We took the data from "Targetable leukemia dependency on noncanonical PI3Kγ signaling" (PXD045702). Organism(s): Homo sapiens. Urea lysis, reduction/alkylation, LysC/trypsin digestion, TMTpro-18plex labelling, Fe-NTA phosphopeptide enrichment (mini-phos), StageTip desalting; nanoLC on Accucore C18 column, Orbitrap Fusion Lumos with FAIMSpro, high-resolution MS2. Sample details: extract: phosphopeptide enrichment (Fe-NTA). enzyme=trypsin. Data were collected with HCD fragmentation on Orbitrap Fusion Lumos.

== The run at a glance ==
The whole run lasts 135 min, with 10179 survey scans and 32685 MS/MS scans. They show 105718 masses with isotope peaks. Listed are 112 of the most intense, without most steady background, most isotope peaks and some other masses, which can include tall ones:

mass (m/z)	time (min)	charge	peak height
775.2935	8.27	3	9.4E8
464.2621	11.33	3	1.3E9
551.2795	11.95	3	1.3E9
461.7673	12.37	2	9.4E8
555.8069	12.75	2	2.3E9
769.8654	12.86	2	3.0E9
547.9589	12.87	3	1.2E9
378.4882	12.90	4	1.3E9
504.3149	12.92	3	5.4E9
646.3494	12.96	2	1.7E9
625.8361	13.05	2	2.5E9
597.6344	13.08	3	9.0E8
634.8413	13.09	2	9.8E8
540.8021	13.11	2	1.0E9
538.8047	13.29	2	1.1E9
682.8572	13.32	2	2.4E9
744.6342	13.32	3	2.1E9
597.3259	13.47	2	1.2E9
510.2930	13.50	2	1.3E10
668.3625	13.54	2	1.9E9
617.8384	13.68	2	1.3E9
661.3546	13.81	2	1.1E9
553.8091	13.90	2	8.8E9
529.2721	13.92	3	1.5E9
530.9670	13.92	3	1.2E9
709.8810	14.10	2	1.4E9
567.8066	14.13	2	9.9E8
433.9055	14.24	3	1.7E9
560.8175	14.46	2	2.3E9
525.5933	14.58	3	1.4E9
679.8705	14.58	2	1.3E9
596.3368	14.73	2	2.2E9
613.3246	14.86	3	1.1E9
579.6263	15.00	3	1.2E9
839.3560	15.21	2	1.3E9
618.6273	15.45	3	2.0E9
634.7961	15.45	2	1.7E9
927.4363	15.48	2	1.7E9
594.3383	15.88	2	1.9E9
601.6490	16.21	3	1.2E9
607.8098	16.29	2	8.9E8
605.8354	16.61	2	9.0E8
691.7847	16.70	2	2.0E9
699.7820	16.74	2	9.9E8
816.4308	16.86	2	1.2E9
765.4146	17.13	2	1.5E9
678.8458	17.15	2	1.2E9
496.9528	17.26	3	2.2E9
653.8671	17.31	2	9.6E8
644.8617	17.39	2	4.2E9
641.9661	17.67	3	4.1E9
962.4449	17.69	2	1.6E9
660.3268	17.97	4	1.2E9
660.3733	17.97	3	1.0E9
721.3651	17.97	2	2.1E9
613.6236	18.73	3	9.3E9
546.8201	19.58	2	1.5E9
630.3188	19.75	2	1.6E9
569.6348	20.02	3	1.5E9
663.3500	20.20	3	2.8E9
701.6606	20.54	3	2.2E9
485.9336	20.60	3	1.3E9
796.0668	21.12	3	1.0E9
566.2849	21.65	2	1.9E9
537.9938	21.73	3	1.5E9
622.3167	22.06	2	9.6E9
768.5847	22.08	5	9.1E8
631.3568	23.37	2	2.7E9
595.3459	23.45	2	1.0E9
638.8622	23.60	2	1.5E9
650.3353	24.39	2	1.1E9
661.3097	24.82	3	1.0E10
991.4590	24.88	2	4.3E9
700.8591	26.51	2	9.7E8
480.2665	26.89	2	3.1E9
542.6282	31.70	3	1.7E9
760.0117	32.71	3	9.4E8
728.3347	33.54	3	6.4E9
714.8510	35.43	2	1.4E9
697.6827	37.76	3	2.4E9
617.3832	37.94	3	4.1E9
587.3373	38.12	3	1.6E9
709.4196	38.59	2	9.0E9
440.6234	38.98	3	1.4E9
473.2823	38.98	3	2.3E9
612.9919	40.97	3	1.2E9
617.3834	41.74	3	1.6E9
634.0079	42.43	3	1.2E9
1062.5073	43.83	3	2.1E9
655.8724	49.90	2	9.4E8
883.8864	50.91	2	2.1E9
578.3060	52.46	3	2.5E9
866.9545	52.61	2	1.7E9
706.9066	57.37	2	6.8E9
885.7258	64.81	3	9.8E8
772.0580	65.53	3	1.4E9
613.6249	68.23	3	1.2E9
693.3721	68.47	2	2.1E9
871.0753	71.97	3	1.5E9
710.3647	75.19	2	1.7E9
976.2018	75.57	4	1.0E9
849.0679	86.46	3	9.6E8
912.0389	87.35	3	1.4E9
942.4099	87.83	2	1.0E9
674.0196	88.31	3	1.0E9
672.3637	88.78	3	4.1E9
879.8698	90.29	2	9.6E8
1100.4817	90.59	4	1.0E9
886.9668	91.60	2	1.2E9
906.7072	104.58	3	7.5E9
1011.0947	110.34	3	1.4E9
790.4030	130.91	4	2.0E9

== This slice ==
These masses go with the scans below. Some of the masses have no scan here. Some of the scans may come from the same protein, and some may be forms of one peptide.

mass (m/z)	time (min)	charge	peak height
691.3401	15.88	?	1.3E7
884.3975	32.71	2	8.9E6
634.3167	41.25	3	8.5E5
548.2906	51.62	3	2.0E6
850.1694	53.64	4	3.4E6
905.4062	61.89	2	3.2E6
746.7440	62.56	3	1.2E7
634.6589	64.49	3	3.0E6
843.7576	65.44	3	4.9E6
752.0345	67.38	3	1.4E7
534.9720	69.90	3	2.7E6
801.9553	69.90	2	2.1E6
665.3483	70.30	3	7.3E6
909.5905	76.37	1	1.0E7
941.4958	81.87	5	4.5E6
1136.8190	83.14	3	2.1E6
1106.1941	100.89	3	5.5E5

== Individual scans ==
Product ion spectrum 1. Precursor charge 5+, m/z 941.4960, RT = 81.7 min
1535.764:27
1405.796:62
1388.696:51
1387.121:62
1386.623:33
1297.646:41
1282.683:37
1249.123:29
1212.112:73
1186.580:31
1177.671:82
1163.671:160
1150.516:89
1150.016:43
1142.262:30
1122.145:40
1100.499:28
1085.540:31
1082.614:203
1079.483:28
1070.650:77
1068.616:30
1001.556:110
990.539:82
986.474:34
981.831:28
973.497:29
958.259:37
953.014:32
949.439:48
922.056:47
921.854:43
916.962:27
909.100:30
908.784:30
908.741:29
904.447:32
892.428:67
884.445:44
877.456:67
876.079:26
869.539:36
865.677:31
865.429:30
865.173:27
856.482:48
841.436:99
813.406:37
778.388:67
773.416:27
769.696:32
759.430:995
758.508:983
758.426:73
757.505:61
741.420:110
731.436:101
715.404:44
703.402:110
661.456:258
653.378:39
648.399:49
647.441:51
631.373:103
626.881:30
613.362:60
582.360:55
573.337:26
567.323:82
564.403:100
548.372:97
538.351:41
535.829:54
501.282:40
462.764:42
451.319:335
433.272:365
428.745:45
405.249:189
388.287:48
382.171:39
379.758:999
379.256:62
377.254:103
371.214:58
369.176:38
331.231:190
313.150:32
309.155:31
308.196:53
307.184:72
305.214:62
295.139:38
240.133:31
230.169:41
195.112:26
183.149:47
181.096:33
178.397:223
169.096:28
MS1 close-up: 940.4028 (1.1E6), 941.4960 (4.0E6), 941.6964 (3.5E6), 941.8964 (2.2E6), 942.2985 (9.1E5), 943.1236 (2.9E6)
Matched peaks: y4 2+ at 379.758; b4 at 759.430; y4 at 758.508; b1 at 433.272; y1 at 451.319; y3 at 661.456; b15 2+ at 1082.614; y3 2+ at 331.231; int PPPL at 405.249; b8 at 1163.671; b4-H2O at 741.420; b3 at 631.373; a4 at 731.436; y2 at 564.403; y7 at 1070.650; whole tag at 305.214; b3-H2O at 613.362; y7 2+ at 535.829; int PPL at 308.196; b5 at 856.482; b16-H2O 2+ at 1122.145; int PAAE at 369.176; int PSQ-H2O at 295.139; b19 2+ at 1282.683; y5-NH3 at 869.539; int PSQ at 313.150; int PAA at 240.133; y9-H3PO4 2+ at 626.881; int PA at 169.096; int PP at 195.112; int PPPLPA at 573.337
Best hit: [+304.2071]-QPTQPPPLPAAEAEK[+304.2071]PESSVSSATGDGNLS[+79.9663]PSQPPLK[+304.2071] with an M+1 precursor, probability 0.75
From: Zinc finger E-box-binding homeobox 1 (ZEB1, P37275), if the peptide is right

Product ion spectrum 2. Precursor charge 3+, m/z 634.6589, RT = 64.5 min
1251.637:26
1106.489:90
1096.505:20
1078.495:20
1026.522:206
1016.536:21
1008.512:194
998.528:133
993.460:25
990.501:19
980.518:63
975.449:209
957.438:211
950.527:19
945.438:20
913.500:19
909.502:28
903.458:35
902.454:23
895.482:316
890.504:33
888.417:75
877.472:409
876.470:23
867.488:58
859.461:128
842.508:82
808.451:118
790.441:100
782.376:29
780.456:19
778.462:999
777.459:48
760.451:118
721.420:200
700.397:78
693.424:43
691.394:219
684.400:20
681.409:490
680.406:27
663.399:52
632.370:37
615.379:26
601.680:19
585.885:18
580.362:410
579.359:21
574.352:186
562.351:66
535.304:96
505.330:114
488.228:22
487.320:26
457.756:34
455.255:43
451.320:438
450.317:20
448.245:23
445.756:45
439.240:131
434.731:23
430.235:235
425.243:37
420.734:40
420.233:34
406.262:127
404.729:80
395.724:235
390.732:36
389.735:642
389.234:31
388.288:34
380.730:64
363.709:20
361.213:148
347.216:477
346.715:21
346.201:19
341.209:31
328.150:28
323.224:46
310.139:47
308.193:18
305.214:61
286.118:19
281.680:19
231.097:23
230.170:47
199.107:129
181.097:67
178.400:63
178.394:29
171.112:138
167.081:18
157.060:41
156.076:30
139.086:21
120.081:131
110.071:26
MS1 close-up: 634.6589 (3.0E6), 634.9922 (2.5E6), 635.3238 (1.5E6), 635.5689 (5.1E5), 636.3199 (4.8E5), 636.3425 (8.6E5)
Matched peaks: y4 at 778.462; y4 2+ at 389.735; y3 at 681.409; y1 at 451.320; y2 at 580.362; b6-H3PO4 at 895.482; b6-H2O at 975.449; b7-H3PO4 at 1026.522; b4-H3PO4 at 721.420; b3-H3PO4 at 574.352; int PT-CO at 171.112; imm F at 120.081; int PT at 199.107; b1 at 406.262; b5-H3PO4 at 808.451; y4-H2O at 760.451; b2 at 505.330; b7-H2O at 1106.489; b5-H2O at 888.417; int PT-H2O at 181.097; y2-H2O at 562.351; y4-H2O 2+ at 380.730; whole tag at 305.214; y3-H2O at 663.399; int PTE-H2O at 310.139; y5 2+ at 455.255; y3 2+ at 341.209; int PTE at 328.150; y5 at 909.502; b2-H2O at 487.320; b6 at 993.460; int TE at 231.097; y2-H2O 2+ at 281.680
Best hit: [+304.2071]-TVS[+79.9663]FSSMPTEK[+304.2071], probability 0.99
From: Inactive phospholipase C-like protein 2 (PLCL2, Q9UPR0)

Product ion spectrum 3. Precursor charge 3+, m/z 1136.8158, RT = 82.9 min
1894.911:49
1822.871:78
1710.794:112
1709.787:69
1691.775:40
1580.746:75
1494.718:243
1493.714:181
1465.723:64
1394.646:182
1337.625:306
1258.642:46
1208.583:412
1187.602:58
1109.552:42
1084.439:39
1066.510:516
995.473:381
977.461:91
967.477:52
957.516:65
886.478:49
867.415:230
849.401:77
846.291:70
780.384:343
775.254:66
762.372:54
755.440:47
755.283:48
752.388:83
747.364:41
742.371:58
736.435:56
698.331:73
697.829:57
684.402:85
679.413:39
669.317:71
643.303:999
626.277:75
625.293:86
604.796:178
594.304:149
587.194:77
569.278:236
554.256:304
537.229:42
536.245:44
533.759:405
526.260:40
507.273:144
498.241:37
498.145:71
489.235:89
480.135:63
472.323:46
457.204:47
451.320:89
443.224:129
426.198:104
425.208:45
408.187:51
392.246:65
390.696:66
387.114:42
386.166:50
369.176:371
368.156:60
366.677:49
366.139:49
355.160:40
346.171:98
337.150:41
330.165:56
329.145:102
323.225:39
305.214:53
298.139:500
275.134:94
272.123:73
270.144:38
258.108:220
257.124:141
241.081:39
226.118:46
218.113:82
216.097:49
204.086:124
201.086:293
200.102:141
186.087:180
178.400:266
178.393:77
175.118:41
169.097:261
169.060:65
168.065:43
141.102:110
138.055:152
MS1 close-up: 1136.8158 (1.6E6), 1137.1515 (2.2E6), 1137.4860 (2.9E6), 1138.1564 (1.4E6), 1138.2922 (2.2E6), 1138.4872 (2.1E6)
Matched peaks: y7 at 643.303; b7 at 1066.510; int PAE at 298.139; b9 at 1208.583; b6 at 995.473; int PAEA at 369.176; b4 at 780.384; b10 at 1337.625; int PAEAGQ at 554.256; y2-NH3 at 201.086; int PA at 169.097; b12 isotope at 1494.718; b5 at 867.415; y3-NH3 at 258.108; b11 at 1394.646; b12 at 1493.714; int GQ at 186.087; b3 at 594.304; b2 at 507.273; y3-H2O at 257.124; y2-H2O at 200.102; b14 isotope at 1710.794; int PA-CO at 141.102; int PAEAG at 426.198; y4-NH3 at 329.145; y4 at 346.171; y3 at 275.134; b6-H2O at 977.461; y7-H2O at 625.293; a4 at 752.388; y2 at 218.113; b15 at 1822.871; b5-H2O at 849.401; y7-NH3 at 626.277; b13 at 1580.746; int AAE at 272.123; b14 at 1709.787; b1 at 392.246; a12 at 1465.723; y8 at 742.371; int SEL at 330.165; b4-H2O at 762.372; whole tag at 305.214; a6 at 967.477; int EAGQ at 386.166; int SQ at 216.097; y5-H2O at 457.204; b14-H2O at 1691.775
Best hit: [+304.2071]-SDSWSQAAAEGVSELAESDS[+79.9663]DC[+57.0215]VPAEAGQA, probability 0.50 / [+304.2071]-SDSWSQAAAEGVSELAES[+79.9663]DSDC[+57.0215]VPAEAGQA, probability 0.50
Too few site-determining ions to place the modification firmly.
From: Zinc fingers and homeoboxes protein 2 (ZHX2, Q9Y6X8)

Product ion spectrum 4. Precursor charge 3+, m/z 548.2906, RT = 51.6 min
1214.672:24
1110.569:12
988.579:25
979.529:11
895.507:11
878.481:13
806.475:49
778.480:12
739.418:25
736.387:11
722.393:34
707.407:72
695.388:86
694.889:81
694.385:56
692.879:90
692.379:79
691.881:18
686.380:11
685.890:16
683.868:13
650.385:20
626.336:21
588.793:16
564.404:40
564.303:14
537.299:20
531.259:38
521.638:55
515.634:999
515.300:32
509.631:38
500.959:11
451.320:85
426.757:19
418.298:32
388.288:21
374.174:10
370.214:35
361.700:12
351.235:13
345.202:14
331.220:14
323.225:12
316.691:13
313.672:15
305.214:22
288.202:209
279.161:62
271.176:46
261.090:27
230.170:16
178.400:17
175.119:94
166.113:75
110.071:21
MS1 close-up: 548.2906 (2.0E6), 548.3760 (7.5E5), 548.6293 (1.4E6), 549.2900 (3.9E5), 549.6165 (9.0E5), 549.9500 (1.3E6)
Matched peaks: parent-H3PO4 3+ at 515.634; y1 at 175.119; y2 2+ at 166.113; b4 at 707.407; y4 2+ at 279.161; b5 at 806.475; y6-H3PO4 2+ at 370.214; b1 at 418.298; y6-H3PO4 at 739.418; b7-H3PO4 at 988.579; b9-H3PO4 at 1214.672; whole tag at 305.214; y5-H3PO4 at 626.336; b3 at 650.385; b10-H3PO4 2+ at 685.890; y5-H3PO4 2+ at 313.672; y10-H3PO4 2+ at 564.303; y2 at 331.220; a5 at 778.480; y8-H3PO4 at 895.507
Best hit: [+304.2071]-LMTGVIS[+79.9663]PERR, probability 0.90
From: Maternal embryonic leucine zipper kinase (MELK, Q14680)

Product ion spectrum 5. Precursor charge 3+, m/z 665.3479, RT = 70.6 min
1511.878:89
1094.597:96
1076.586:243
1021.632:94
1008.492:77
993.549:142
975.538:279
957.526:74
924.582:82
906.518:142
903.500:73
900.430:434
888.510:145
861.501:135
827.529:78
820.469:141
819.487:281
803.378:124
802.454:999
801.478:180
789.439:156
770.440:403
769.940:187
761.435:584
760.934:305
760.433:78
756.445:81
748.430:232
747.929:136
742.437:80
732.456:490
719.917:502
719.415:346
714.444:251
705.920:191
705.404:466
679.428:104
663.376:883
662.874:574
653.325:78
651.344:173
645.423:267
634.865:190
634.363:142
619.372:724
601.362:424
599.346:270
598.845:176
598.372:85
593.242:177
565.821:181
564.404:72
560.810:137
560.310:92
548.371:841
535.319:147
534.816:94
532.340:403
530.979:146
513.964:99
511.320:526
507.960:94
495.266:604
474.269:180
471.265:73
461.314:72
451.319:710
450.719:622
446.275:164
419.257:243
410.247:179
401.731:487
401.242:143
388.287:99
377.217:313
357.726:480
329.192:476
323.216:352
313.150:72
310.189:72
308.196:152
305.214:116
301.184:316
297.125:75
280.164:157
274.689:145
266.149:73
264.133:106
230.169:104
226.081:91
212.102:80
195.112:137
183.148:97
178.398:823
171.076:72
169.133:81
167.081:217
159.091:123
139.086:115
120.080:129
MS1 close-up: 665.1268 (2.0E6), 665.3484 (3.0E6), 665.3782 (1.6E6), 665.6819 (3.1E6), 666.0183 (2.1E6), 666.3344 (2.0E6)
Matched peaks: b5-NH3 at 802.454; b3 at 619.372; y8 2+ at 450.719; y5-H3PO4 at 495.266; b4 at 732.456; y8-H3PO4 2+ at 401.731; y3 at 329.192; y7-H3PO4 at 705.404; y8 at 900.430; b3-H2O at 601.362; b2 at 532.340; b5 at 819.487; b7-H2O at 975.538; b4-H2O at 714.444; b8-H2O at 1076.586; b1 at 419.257; b5-H2O at 801.478; y5 at 593.242; int PPL at 308.196; b6-H2O at 888.510; b6 at 906.518; b7 at 993.549; y7 at 803.378; whole tag at 305.214; b8 at 1094.597; y5 2+ at 297.125; y9-H3PO4 at 903.500
Best hit: [+304.2071]-NLSLSSSTPPLPS[+79.9663]PGR, probability 0.99
From: WAS/WASL-interacting protein family member 1 (WIPF1, O43516)

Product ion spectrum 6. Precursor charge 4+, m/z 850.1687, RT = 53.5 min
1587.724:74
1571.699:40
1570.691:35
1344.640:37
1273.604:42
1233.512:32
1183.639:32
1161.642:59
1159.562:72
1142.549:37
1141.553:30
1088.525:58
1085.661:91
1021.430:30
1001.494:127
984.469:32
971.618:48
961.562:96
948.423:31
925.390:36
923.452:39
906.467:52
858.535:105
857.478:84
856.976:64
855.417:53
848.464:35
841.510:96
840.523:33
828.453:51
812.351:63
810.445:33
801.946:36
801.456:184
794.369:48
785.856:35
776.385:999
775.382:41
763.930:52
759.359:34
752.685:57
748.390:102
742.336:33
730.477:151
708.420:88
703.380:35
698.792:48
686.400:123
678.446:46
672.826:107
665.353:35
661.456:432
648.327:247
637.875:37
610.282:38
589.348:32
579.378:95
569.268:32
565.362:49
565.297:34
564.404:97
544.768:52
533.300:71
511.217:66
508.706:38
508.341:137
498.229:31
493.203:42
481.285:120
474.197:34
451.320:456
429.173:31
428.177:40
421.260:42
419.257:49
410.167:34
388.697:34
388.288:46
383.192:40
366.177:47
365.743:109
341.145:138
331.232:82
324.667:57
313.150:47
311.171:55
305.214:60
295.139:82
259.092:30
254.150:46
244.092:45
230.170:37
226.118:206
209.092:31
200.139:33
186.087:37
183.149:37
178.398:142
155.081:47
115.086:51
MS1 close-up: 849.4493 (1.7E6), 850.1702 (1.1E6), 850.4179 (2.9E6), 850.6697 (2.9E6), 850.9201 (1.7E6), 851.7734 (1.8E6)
Matched peaks: b4 at 776.385; y1 at 451.320; y3 at 661.456; b3 at 648.327; int QP at 226.118; y4-H3PO4 at 730.477; int DQP at 341.145; b6 at 1001.494; y4-H3PO4 2+ at 365.743; y5-H3PO4 at 858.535; a4 at 748.390; y2 at 564.404; y7-H3PO4 at 1085.661; y13-H3PO4 2+ isotope at 857.478; y3 2+ at 331.232; int PQS-H2O at 295.139; b12 at 1587.724; b8 at 1159.562; b2 at 533.300; y13-H3PO4 2+ at 856.976; whole tag at 305.214; b7 at 1088.525; y4 at 828.453; b1 at 419.257; y6-H3PO4 at 971.618; int PQS at 313.150; int DQ at 244.092; b9 at 1273.604; int PQDS at 428.177; b12-NH3 isotope at 1571.699; int AN at 186.087; b10 at 1344.640; b8-H2O isotope at 1142.549; b12-NH3 at 1570.691; b4-NH3 at 759.359; y4-H2O at 810.445; b6-NH3 at 984.469; y7 at 1183.639; int PQSANA at 569.268; int NANE at 429.173; int PQSAN at 498.229; b8-H2O at 1141.553
Best hit: [+304.2071]-NNDQPQSANANEPQDSTVNLQS[+79.9663]PLK[+304.2071], probability 0.99
From: Zinc finger E-box-binding homeobox 1 (ZEB1, P37275)

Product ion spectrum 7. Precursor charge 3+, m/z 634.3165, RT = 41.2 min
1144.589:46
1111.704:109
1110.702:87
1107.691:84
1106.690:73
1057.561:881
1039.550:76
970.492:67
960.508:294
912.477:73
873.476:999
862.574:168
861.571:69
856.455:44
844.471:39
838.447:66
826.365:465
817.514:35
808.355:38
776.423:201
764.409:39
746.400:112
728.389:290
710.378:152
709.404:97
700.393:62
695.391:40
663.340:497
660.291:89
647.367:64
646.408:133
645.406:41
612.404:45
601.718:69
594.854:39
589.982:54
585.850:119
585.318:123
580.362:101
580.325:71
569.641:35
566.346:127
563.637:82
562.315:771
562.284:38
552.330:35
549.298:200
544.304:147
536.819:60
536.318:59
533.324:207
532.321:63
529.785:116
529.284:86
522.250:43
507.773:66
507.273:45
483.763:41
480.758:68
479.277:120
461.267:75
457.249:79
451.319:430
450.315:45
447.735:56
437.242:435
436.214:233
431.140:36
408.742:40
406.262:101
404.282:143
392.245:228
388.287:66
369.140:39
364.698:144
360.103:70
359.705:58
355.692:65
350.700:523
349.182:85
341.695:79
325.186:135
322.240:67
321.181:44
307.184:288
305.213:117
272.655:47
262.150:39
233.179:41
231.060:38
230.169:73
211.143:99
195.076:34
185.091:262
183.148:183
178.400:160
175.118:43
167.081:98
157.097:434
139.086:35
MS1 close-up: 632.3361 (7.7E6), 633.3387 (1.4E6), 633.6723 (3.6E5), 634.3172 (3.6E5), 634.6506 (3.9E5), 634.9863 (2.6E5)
Matched peaks: y8 at 873.476; y10 at 1057.561; b3-H3PO4 at 562.315; y6 at 663.340; b5-H2O at 826.365; y8 2+ at 437.242; int PS-CO at 157.097; y9 at 960.508; int PS at 185.091; y4 at 436.214; b1 at 392.245; y7 at 776.423; y5 at 549.298; int PL-CO at 183.148; int PLN at 325.186; b2 at 479.277; whole tag at 305.213; b5-H3PO4 at 746.400; int PL at 211.143; int PS-H2O at 167.081; b3 at 660.291; y10 2+ at 529.284; y3 at 349.182; y10-H2O at 1039.550; b2-H2O at 461.267; y9 2+ at 480.758; y11 at 1144.589; y8-NH3 at 856.455; y1 at 175.118; y2 at 262.150
Best hit: [+304.2071]-SST[+79.9663]PSPSPLNLSSSR, probability 0.80 / [+304.2071]-SSTPS[+79.9663]PSPLNLSSSR, probability 0.15
Too few site-determining ions to place the modification firmly.
From: Zinc finger E-box-binding homeobox 1 (ZEB1, P37275)

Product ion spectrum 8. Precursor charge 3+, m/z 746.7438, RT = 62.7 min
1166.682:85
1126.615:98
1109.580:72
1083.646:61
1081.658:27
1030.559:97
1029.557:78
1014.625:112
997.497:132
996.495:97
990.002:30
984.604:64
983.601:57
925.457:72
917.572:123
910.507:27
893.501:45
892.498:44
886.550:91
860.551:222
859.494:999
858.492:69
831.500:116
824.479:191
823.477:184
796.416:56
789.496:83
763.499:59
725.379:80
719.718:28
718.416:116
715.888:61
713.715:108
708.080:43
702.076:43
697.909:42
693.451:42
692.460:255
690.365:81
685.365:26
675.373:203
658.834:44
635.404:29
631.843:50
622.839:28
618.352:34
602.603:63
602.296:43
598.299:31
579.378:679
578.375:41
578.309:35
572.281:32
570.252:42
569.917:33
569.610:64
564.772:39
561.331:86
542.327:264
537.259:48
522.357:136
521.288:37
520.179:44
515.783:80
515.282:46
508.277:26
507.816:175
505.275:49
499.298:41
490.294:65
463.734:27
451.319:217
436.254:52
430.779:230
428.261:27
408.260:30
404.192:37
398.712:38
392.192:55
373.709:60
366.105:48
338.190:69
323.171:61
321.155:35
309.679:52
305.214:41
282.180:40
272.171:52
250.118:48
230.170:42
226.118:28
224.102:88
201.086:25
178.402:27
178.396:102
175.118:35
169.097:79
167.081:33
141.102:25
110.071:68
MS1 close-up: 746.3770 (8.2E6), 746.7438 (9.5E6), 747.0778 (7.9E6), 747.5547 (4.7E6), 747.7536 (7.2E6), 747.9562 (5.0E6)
Matched peaks: b8 at 859.494; y3 at 579.378; y9-H3PO4 2+ at 542.327; y4 at 692.460; y6 2+ at 430.779; y6 at 860.551; y1 at 451.319; b6 at 675.373; y8 2+ at 507.816; y2 at 522.357; y7 at 917.572; a8 at 831.500; y8 at 1014.625; b11-H3PO4 at 1126.615; b4 at 561.331; y11 2+ at 690.365; int PA at 169.097; b3 at 490.294; int PGPA at 323.171; y9-H3PO4 at 1083.646; y5 at 763.499; int PGPAL at 436.254; int PTS[+79.9663] at 366.105; int PTS[+79.9663]PG at 520.179; y8-NH3 2+ at 499.298; whole tag at 305.214; int ALP at 282.180; b5 at 618.352; int GPA at 226.118; int PA-CO at 141.102
Best hit: [+304.2071]-GGAAGGALPTS[+79.9663]PGPALGAK[+304.2071], probability 0.98
From: Inactive phospholipase C-like protein 2 (PLCL2, Q9UPR0)

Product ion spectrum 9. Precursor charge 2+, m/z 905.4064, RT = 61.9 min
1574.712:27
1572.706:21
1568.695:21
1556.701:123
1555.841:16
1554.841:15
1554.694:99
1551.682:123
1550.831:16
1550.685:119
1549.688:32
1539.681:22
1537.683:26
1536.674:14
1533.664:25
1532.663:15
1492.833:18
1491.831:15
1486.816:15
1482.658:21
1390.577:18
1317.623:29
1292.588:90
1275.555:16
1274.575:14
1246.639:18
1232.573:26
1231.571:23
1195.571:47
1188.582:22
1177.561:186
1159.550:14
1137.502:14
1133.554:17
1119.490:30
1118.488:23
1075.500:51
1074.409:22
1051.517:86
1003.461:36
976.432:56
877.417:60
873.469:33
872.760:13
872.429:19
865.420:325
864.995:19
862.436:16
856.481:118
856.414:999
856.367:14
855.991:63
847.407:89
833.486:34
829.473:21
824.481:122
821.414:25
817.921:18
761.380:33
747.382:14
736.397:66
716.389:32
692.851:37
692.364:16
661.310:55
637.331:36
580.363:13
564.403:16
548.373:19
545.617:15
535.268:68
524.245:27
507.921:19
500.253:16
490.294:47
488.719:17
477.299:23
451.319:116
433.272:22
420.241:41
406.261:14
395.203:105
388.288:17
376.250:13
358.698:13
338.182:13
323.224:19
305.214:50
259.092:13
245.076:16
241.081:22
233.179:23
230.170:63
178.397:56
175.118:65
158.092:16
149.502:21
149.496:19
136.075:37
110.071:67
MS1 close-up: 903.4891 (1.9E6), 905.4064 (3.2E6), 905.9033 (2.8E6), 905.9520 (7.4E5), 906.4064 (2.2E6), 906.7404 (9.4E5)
Matched peaks: parent-H3PO4 2+ at 856.414; y10-H3PO4 at 1177.561; y3 at 395.203; y11-H3PO4 at 1292.588; y8 at 1051.517; b2 at 535.268; y6 at 736.397; y1 at 175.118; b6-H3PO4 at 976.432; b4-H3PO4 at 661.310; b7-H3PO4 at 1075.500; whole tag at 305.214; b1 at 420.241; imm Y at 136.075; y5 at 637.331; b9-H3PO4 at 1317.623; y4 at 524.245; b8-H3PO4 at 1188.582; b6 at 1074.409; y11 at 1390.577; y1-NH3 at 158.092; y2 at 338.182
Best hit: [+304.2071]-DDGS[+79.9663]WEVIEGYR, probability 0.99
From: Glutamate dehydrogenase 2, mitochondrial (GLUD2, P49448) (or a close relative)

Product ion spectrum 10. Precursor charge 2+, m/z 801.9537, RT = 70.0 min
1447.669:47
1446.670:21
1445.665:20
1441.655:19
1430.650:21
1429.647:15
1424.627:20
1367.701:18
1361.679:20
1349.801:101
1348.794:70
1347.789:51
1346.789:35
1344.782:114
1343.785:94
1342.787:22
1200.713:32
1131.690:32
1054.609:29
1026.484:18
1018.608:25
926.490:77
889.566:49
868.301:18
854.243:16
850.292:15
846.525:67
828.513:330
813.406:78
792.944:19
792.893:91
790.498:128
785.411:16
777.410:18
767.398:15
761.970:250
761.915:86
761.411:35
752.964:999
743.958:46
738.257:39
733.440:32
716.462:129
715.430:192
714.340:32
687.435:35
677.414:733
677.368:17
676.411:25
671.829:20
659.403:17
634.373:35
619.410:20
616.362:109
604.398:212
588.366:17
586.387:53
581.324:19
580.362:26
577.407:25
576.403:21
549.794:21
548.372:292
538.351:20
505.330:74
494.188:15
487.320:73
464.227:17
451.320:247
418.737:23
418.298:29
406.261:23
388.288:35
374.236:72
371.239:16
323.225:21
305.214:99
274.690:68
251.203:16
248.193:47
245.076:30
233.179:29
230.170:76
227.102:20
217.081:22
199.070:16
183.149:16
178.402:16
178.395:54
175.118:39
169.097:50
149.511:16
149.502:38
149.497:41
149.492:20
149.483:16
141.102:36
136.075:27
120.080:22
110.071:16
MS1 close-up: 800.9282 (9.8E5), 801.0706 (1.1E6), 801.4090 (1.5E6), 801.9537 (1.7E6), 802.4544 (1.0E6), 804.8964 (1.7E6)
Matched peaks: parent-H3PO4 2+ at 752.964; y3 at 677.414; b5-H3PO4 at 828.513; y1 at 451.320; b4-H3PO4 at 715.430; y4 at 790.498; b3-H3PO4 at 616.362; whole tag at 305.214; b4 at 813.406; b5 at 926.490; b2-H3PO4 at 487.320; y5 at 889.566; b3 at 714.340; y7 at 1131.690; b7-H3PO4 at 1054.609; y2 at 580.362; y6 at 1018.608; int PE at 227.102; parent-H2O 2+ at 792.944; y3-H2O at 659.403; a4 at 785.411
Best hit: [+304.2071]-S[+79.9663]LEVIPEK[+304.2071], probability 0.99
From: Inactive phospholipase C-like protein 2 (PLCL2, Q9UPR0)

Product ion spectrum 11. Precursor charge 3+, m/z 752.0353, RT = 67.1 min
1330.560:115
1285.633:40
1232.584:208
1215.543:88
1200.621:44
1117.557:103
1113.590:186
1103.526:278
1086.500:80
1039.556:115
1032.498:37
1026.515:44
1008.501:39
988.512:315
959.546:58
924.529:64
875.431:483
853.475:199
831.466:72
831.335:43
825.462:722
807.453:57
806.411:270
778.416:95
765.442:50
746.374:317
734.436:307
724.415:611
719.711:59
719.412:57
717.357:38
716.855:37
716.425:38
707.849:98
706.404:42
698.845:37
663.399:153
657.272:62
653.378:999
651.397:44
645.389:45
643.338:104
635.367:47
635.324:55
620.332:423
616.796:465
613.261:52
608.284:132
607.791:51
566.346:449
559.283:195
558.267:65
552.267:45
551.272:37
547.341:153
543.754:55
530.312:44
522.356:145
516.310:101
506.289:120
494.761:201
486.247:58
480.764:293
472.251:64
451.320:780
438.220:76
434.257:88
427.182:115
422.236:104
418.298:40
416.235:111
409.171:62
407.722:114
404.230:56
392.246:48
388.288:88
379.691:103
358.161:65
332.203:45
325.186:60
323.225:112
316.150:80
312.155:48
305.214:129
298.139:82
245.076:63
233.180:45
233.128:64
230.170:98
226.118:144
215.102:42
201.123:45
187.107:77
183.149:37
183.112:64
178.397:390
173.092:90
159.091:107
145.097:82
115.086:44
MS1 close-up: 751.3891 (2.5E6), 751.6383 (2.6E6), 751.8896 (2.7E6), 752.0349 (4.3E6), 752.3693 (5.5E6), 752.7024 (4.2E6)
Matched peaks: y3 at 653.378; y1 at 451.320; y5 at 825.462; y4 at 724.415; b5-H3PO4 at 875.431; y2 at 566.346; b3 at 620.332; b6-H3PO4 at 988.512; b4 at 806.411; b8-H3PO4 at 1232.584; whole tag at 305.214; b2 at 506.289; b8 at 1330.560; y7 at 1039.556; imm W at 159.091; b7-H3PO4 at 1117.557; a4 at 778.416; int TA at 173.092; b7 at 1215.543; int DVT-H2O at 298.139; int TA-CO at 145.097; b6 at 1086.500; int DVT at 316.150; int DV-CO at 187.107; int LED at 358.161; y6 at 924.529; int VT-H2O at 183.112; int ED at 245.076; y5-H2O at 807.453; y5-H2O 2+ at 404.230; b1 at 392.246; y3-H2O at 635.367; int VT at 201.123; y4-H2O at 706.404; int DV at 215.102
Best hit: [+304.2071]-SNNWS[+79.9663]LEDVTASDK[+304.2071], probability 0.99
From: Maternal embryonic leucine zipper kinase (MELK, Q14680)

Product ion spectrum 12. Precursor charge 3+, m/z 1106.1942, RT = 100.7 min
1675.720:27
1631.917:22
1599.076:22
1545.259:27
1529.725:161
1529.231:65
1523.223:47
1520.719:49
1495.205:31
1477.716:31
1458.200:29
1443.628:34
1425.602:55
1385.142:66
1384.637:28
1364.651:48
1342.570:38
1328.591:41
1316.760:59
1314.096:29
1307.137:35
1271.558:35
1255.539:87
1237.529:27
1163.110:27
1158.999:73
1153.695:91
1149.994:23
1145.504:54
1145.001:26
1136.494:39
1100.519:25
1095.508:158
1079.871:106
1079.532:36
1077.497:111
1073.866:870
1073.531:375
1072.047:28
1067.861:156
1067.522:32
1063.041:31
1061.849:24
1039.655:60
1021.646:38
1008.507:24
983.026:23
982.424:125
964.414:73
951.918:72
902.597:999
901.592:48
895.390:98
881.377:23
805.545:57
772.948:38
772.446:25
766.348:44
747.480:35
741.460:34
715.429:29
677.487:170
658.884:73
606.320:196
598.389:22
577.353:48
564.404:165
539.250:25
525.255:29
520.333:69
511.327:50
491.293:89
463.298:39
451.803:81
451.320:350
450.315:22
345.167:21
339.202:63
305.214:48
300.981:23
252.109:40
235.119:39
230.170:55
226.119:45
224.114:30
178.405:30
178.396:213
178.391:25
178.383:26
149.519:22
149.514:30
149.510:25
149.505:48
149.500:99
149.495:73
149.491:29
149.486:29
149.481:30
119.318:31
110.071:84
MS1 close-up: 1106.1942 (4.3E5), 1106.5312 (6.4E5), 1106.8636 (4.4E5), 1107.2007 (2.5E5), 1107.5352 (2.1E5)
Matched peaks: y5 at 902.597; parent-H3PO4 3+ isotope at 1073.866; parent-H3PO4 3+ at 1073.531; y1 at 451.320; b2 at 606.320; y3 at 677.487; y2 at 564.404; b6 at 1095.508; b5 at 982.424; b6-H2O at 1077.497; b4 at 895.390; y7 at 1153.695; b1 at 491.293; b7 at 1255.539; imm H at 110.071; y5 2+ at 451.803; b5-H2O at 964.414; y8 2+ at 658.884; b16-H3PO4 2+ at 1158.999; y6 2+ at 520.333; b20-H3PO4 2+ isotope at 1385.142; int PQL at 339.202; y6 at 1039.655; y8 at 1316.760; y4 at 805.545; b9-H2O at 1425.602; y7 2+ at 577.353; y20-H3PO4 2+ at 1364.651; whole tag at 305.214; int PQ at 226.119; b3 at 766.348; int NH at 252.109; int HP at 235.119; a1 at 463.298; b8 at 1342.570; y10 2+ isotope at 772.948; y19-H3PO4 2+ at 1307.137; b18-H3PO4 2+ at 1271.558; b9 at 1443.628; int NH-CO at 224.114; y9 2+ at 715.429; b20-H3PO4 2+ at 1384.637; b7-H2O at 1237.529; y10 2+ at 772.446; parent-NH3 3+ at 1100.519
Best hit: [+304.2071]-WDC[+57.0215]ESIC[+57.0215]STYS[+79.9663]NLYNHPQLIK[+304.2071], probability 0.80 / [+304.2071]-WDC[+57.0215]ESIC[+57.0215]ST[+79.9663]YSNLYNHPQLIK[+304.2071], probability 0.15
Too few site-determining ions to place the modification firmly.
From: Protein LTV1 homolog (LTV1, Q96GA3)

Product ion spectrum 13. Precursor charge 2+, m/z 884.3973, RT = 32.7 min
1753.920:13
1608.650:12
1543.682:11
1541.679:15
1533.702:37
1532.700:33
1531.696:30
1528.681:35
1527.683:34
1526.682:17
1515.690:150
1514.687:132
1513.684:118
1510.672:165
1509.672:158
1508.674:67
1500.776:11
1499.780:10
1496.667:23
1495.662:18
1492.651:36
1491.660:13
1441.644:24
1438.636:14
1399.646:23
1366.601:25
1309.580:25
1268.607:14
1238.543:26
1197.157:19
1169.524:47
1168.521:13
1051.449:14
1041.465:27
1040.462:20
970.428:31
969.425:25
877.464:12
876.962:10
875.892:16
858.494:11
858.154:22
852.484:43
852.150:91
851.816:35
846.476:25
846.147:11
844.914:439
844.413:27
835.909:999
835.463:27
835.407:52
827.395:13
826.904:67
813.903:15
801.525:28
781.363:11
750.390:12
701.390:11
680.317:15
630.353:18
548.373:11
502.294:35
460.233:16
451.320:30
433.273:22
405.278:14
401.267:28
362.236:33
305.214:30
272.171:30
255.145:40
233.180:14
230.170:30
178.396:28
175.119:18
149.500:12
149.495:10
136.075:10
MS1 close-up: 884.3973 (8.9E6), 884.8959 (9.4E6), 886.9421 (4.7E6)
Matched peaks: parent-H3PO4 2+ at 835.407; y2-NH3 at 255.145; b3-H3PO4 at 502.294; b1 at 362.236; y2 at 272.171; whole tag at 305.214; y9 at 969.425; b2 at 433.273; y10 at 1040.462; y1 at 175.119; b4-H3PO4 at 630.353; y4 at 460.233; y6 at 680.317; a2 at 405.278; y11 at 1168.521; b5-H3PO4 at 701.390; y7 at 781.363; imm Y at 136.075
Best hit: [+304.2071]-GAS[+79.9663]QAGMTGYGMPR, probability 0.90
From: Transgelin-2 (TAGLN2, P37802) (or a close relative)

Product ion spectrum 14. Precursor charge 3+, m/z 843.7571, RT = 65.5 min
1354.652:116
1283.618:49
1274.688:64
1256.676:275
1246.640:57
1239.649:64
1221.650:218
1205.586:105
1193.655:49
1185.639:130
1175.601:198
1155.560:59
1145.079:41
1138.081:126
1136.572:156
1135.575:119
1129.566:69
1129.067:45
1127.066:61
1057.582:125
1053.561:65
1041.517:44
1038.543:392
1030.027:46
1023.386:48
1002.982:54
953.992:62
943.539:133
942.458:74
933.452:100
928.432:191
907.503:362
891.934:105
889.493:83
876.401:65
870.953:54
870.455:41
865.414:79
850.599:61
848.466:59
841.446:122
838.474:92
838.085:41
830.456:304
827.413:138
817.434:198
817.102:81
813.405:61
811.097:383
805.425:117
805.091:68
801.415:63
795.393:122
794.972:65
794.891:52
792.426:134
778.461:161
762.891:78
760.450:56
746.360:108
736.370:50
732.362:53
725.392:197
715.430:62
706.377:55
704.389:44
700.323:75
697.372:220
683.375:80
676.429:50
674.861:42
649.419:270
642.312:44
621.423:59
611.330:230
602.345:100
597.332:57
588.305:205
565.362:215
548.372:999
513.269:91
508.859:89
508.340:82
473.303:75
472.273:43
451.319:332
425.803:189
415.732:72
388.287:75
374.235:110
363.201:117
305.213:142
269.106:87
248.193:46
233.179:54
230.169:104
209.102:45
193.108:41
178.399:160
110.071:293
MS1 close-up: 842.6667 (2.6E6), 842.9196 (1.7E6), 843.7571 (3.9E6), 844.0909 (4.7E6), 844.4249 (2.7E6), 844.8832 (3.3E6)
Matched peaks: y2 at 548.372; y6 at 1038.543; parent-H3PO4 3+ at 811.097; y5 at 907.503; y1 at 451.319; b5-H3PO4 at 830.456; imm H at 110.071; b9-H3PO4 at 1256.676; y3 at 649.419; b10-H3PO4 2+ at 697.372; y7 2+ at 588.305; y7 at 1175.601; b5 at 928.432; y4 at 778.461; whole tag at 305.213; b12-H3PO4 2+ at 827.413; b6-H3PO4 at 943.539; b8-H3PO4 at 1185.639; b7-H3PO4 at 1057.582; b4-H2O at 795.393; b9 at 1354.652; b10 2+ at 746.360; b13-H3PO4 2+ at 891.934; b3-H3PO4 at 602.345; int HM at 269.106; y5-H2O at 889.493; b11-H3PO4 2+ at 762.891; b3 at 700.323; b2-H3PO4 at 473.303; b14-H3PO4 2+ at 942.458; b12 2+ at 876.401; y11 2+ at 801.415; b4-H3PO4 at 715.430; b4 at 813.405; b7 at 1155.560; y8 at 1246.640; y4-H2O at 760.450; b8 at 1283.618; int AH at 209.102; b6 at 1041.517; parent-NH3 3+ at 838.085
Best hit: [+304.2071]-S[+79.9663]VELDLNQAHMEETPK[+304.2071], probability 0.99
From: Maternal embryonic leucine zipper kinase (MELK, Q14680)

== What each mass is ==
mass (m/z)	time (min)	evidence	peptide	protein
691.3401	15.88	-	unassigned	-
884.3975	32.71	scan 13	[+304.2071]-GAS[+79.9663]QAGMTGYGMPR	TAGLN2 (or a close relative)
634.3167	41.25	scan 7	[+304.2071]-SST[+79.9663]PSPSPLNLSSSR (site uncertain)	ZEB1
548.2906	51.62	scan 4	[+304.2071]-LMTGVIS[+79.9663]PERR	MELK
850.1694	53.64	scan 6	[+304.2071]-NNDQPQSANANEPQDSTVNLQS[+79.9663]PLK[+304.2071]	ZEB1
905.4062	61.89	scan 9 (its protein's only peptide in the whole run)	[+304.2071]-DDGS[+79.9663]WEVIEGYR	GLUD2 (or a close relative) (rests on one peptide)
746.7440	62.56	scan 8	[+304.2071]-GGAAGGALPTS[+79.9663]PGPALGAK[+304.2071]	PLCL2
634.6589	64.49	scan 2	[+304.2071]-TVS[+79.9663]FSSMPTEK[+304.2071]	PLCL2
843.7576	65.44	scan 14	[+304.2071]-S[+79.9663]VELDLNQAHMEETPK[+304.2071]	MELK
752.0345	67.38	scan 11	[+304.2071]-SNNWS[+79.9663]LEDVTASDK[+304.2071]	MELK
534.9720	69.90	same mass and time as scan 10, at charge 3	[+304.2071]-S[+79.9663]LEVIPEK[+304.2071]	PLCL2
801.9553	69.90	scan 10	[+304.2071]-S[+79.9663]LEVIPEK[+304.2071]	PLCL2
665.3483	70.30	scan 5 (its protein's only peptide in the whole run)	[+304.2071]-NLSLSSSTPPLPS[+79.9663]PGR	WIPF1 (rests on one peptide)
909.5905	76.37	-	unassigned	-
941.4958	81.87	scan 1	[+304.2071]-QPTQPPPLPAAEAEK[+304.2071]PESSVSSATGDGNLS[+79.9663]PSQPPLK[+304.2071] with an M+1 precursor (uncertain)	ZEB1, if the peptide is right
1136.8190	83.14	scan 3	[+304.2071]-SDSWSQAAAEGVSELAESDS[+79.9663]DC[+57.0215]VPAEAGQA (site uncertain)	ZHX2
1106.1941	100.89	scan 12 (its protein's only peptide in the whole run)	[+304.2071]-WDC[+57.0215]ESIC[+57.0215]STYS[+79.9663]NLYNHPQLIK[+304.2071] (site uncertain)	LTV1 (rests on one peptide)

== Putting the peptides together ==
- Scans 2, 8 and 10: 3 peptides of Inactive phospholipase C-like protein 2 (PLCL2, Q9UPR0). These scans cover residues 7-25, 121-131 and 1113-1120 of its 1127 residues.
- Scans 4, 11 and 14: 3 peptides of Maternal embryonic leucine zipper kinase (MELK, Q14680). These scans cover residues 352-365, 492-502 and 505-520 of its 651 residues.
- Scans 6 and 7: 2 peptides of Zinc finger E-box-binding homeobox 1 (ZEB1, P37275). These scans cover residues 658-682 and 700-714 of its 1124 residues. Scan 1 may belong here too.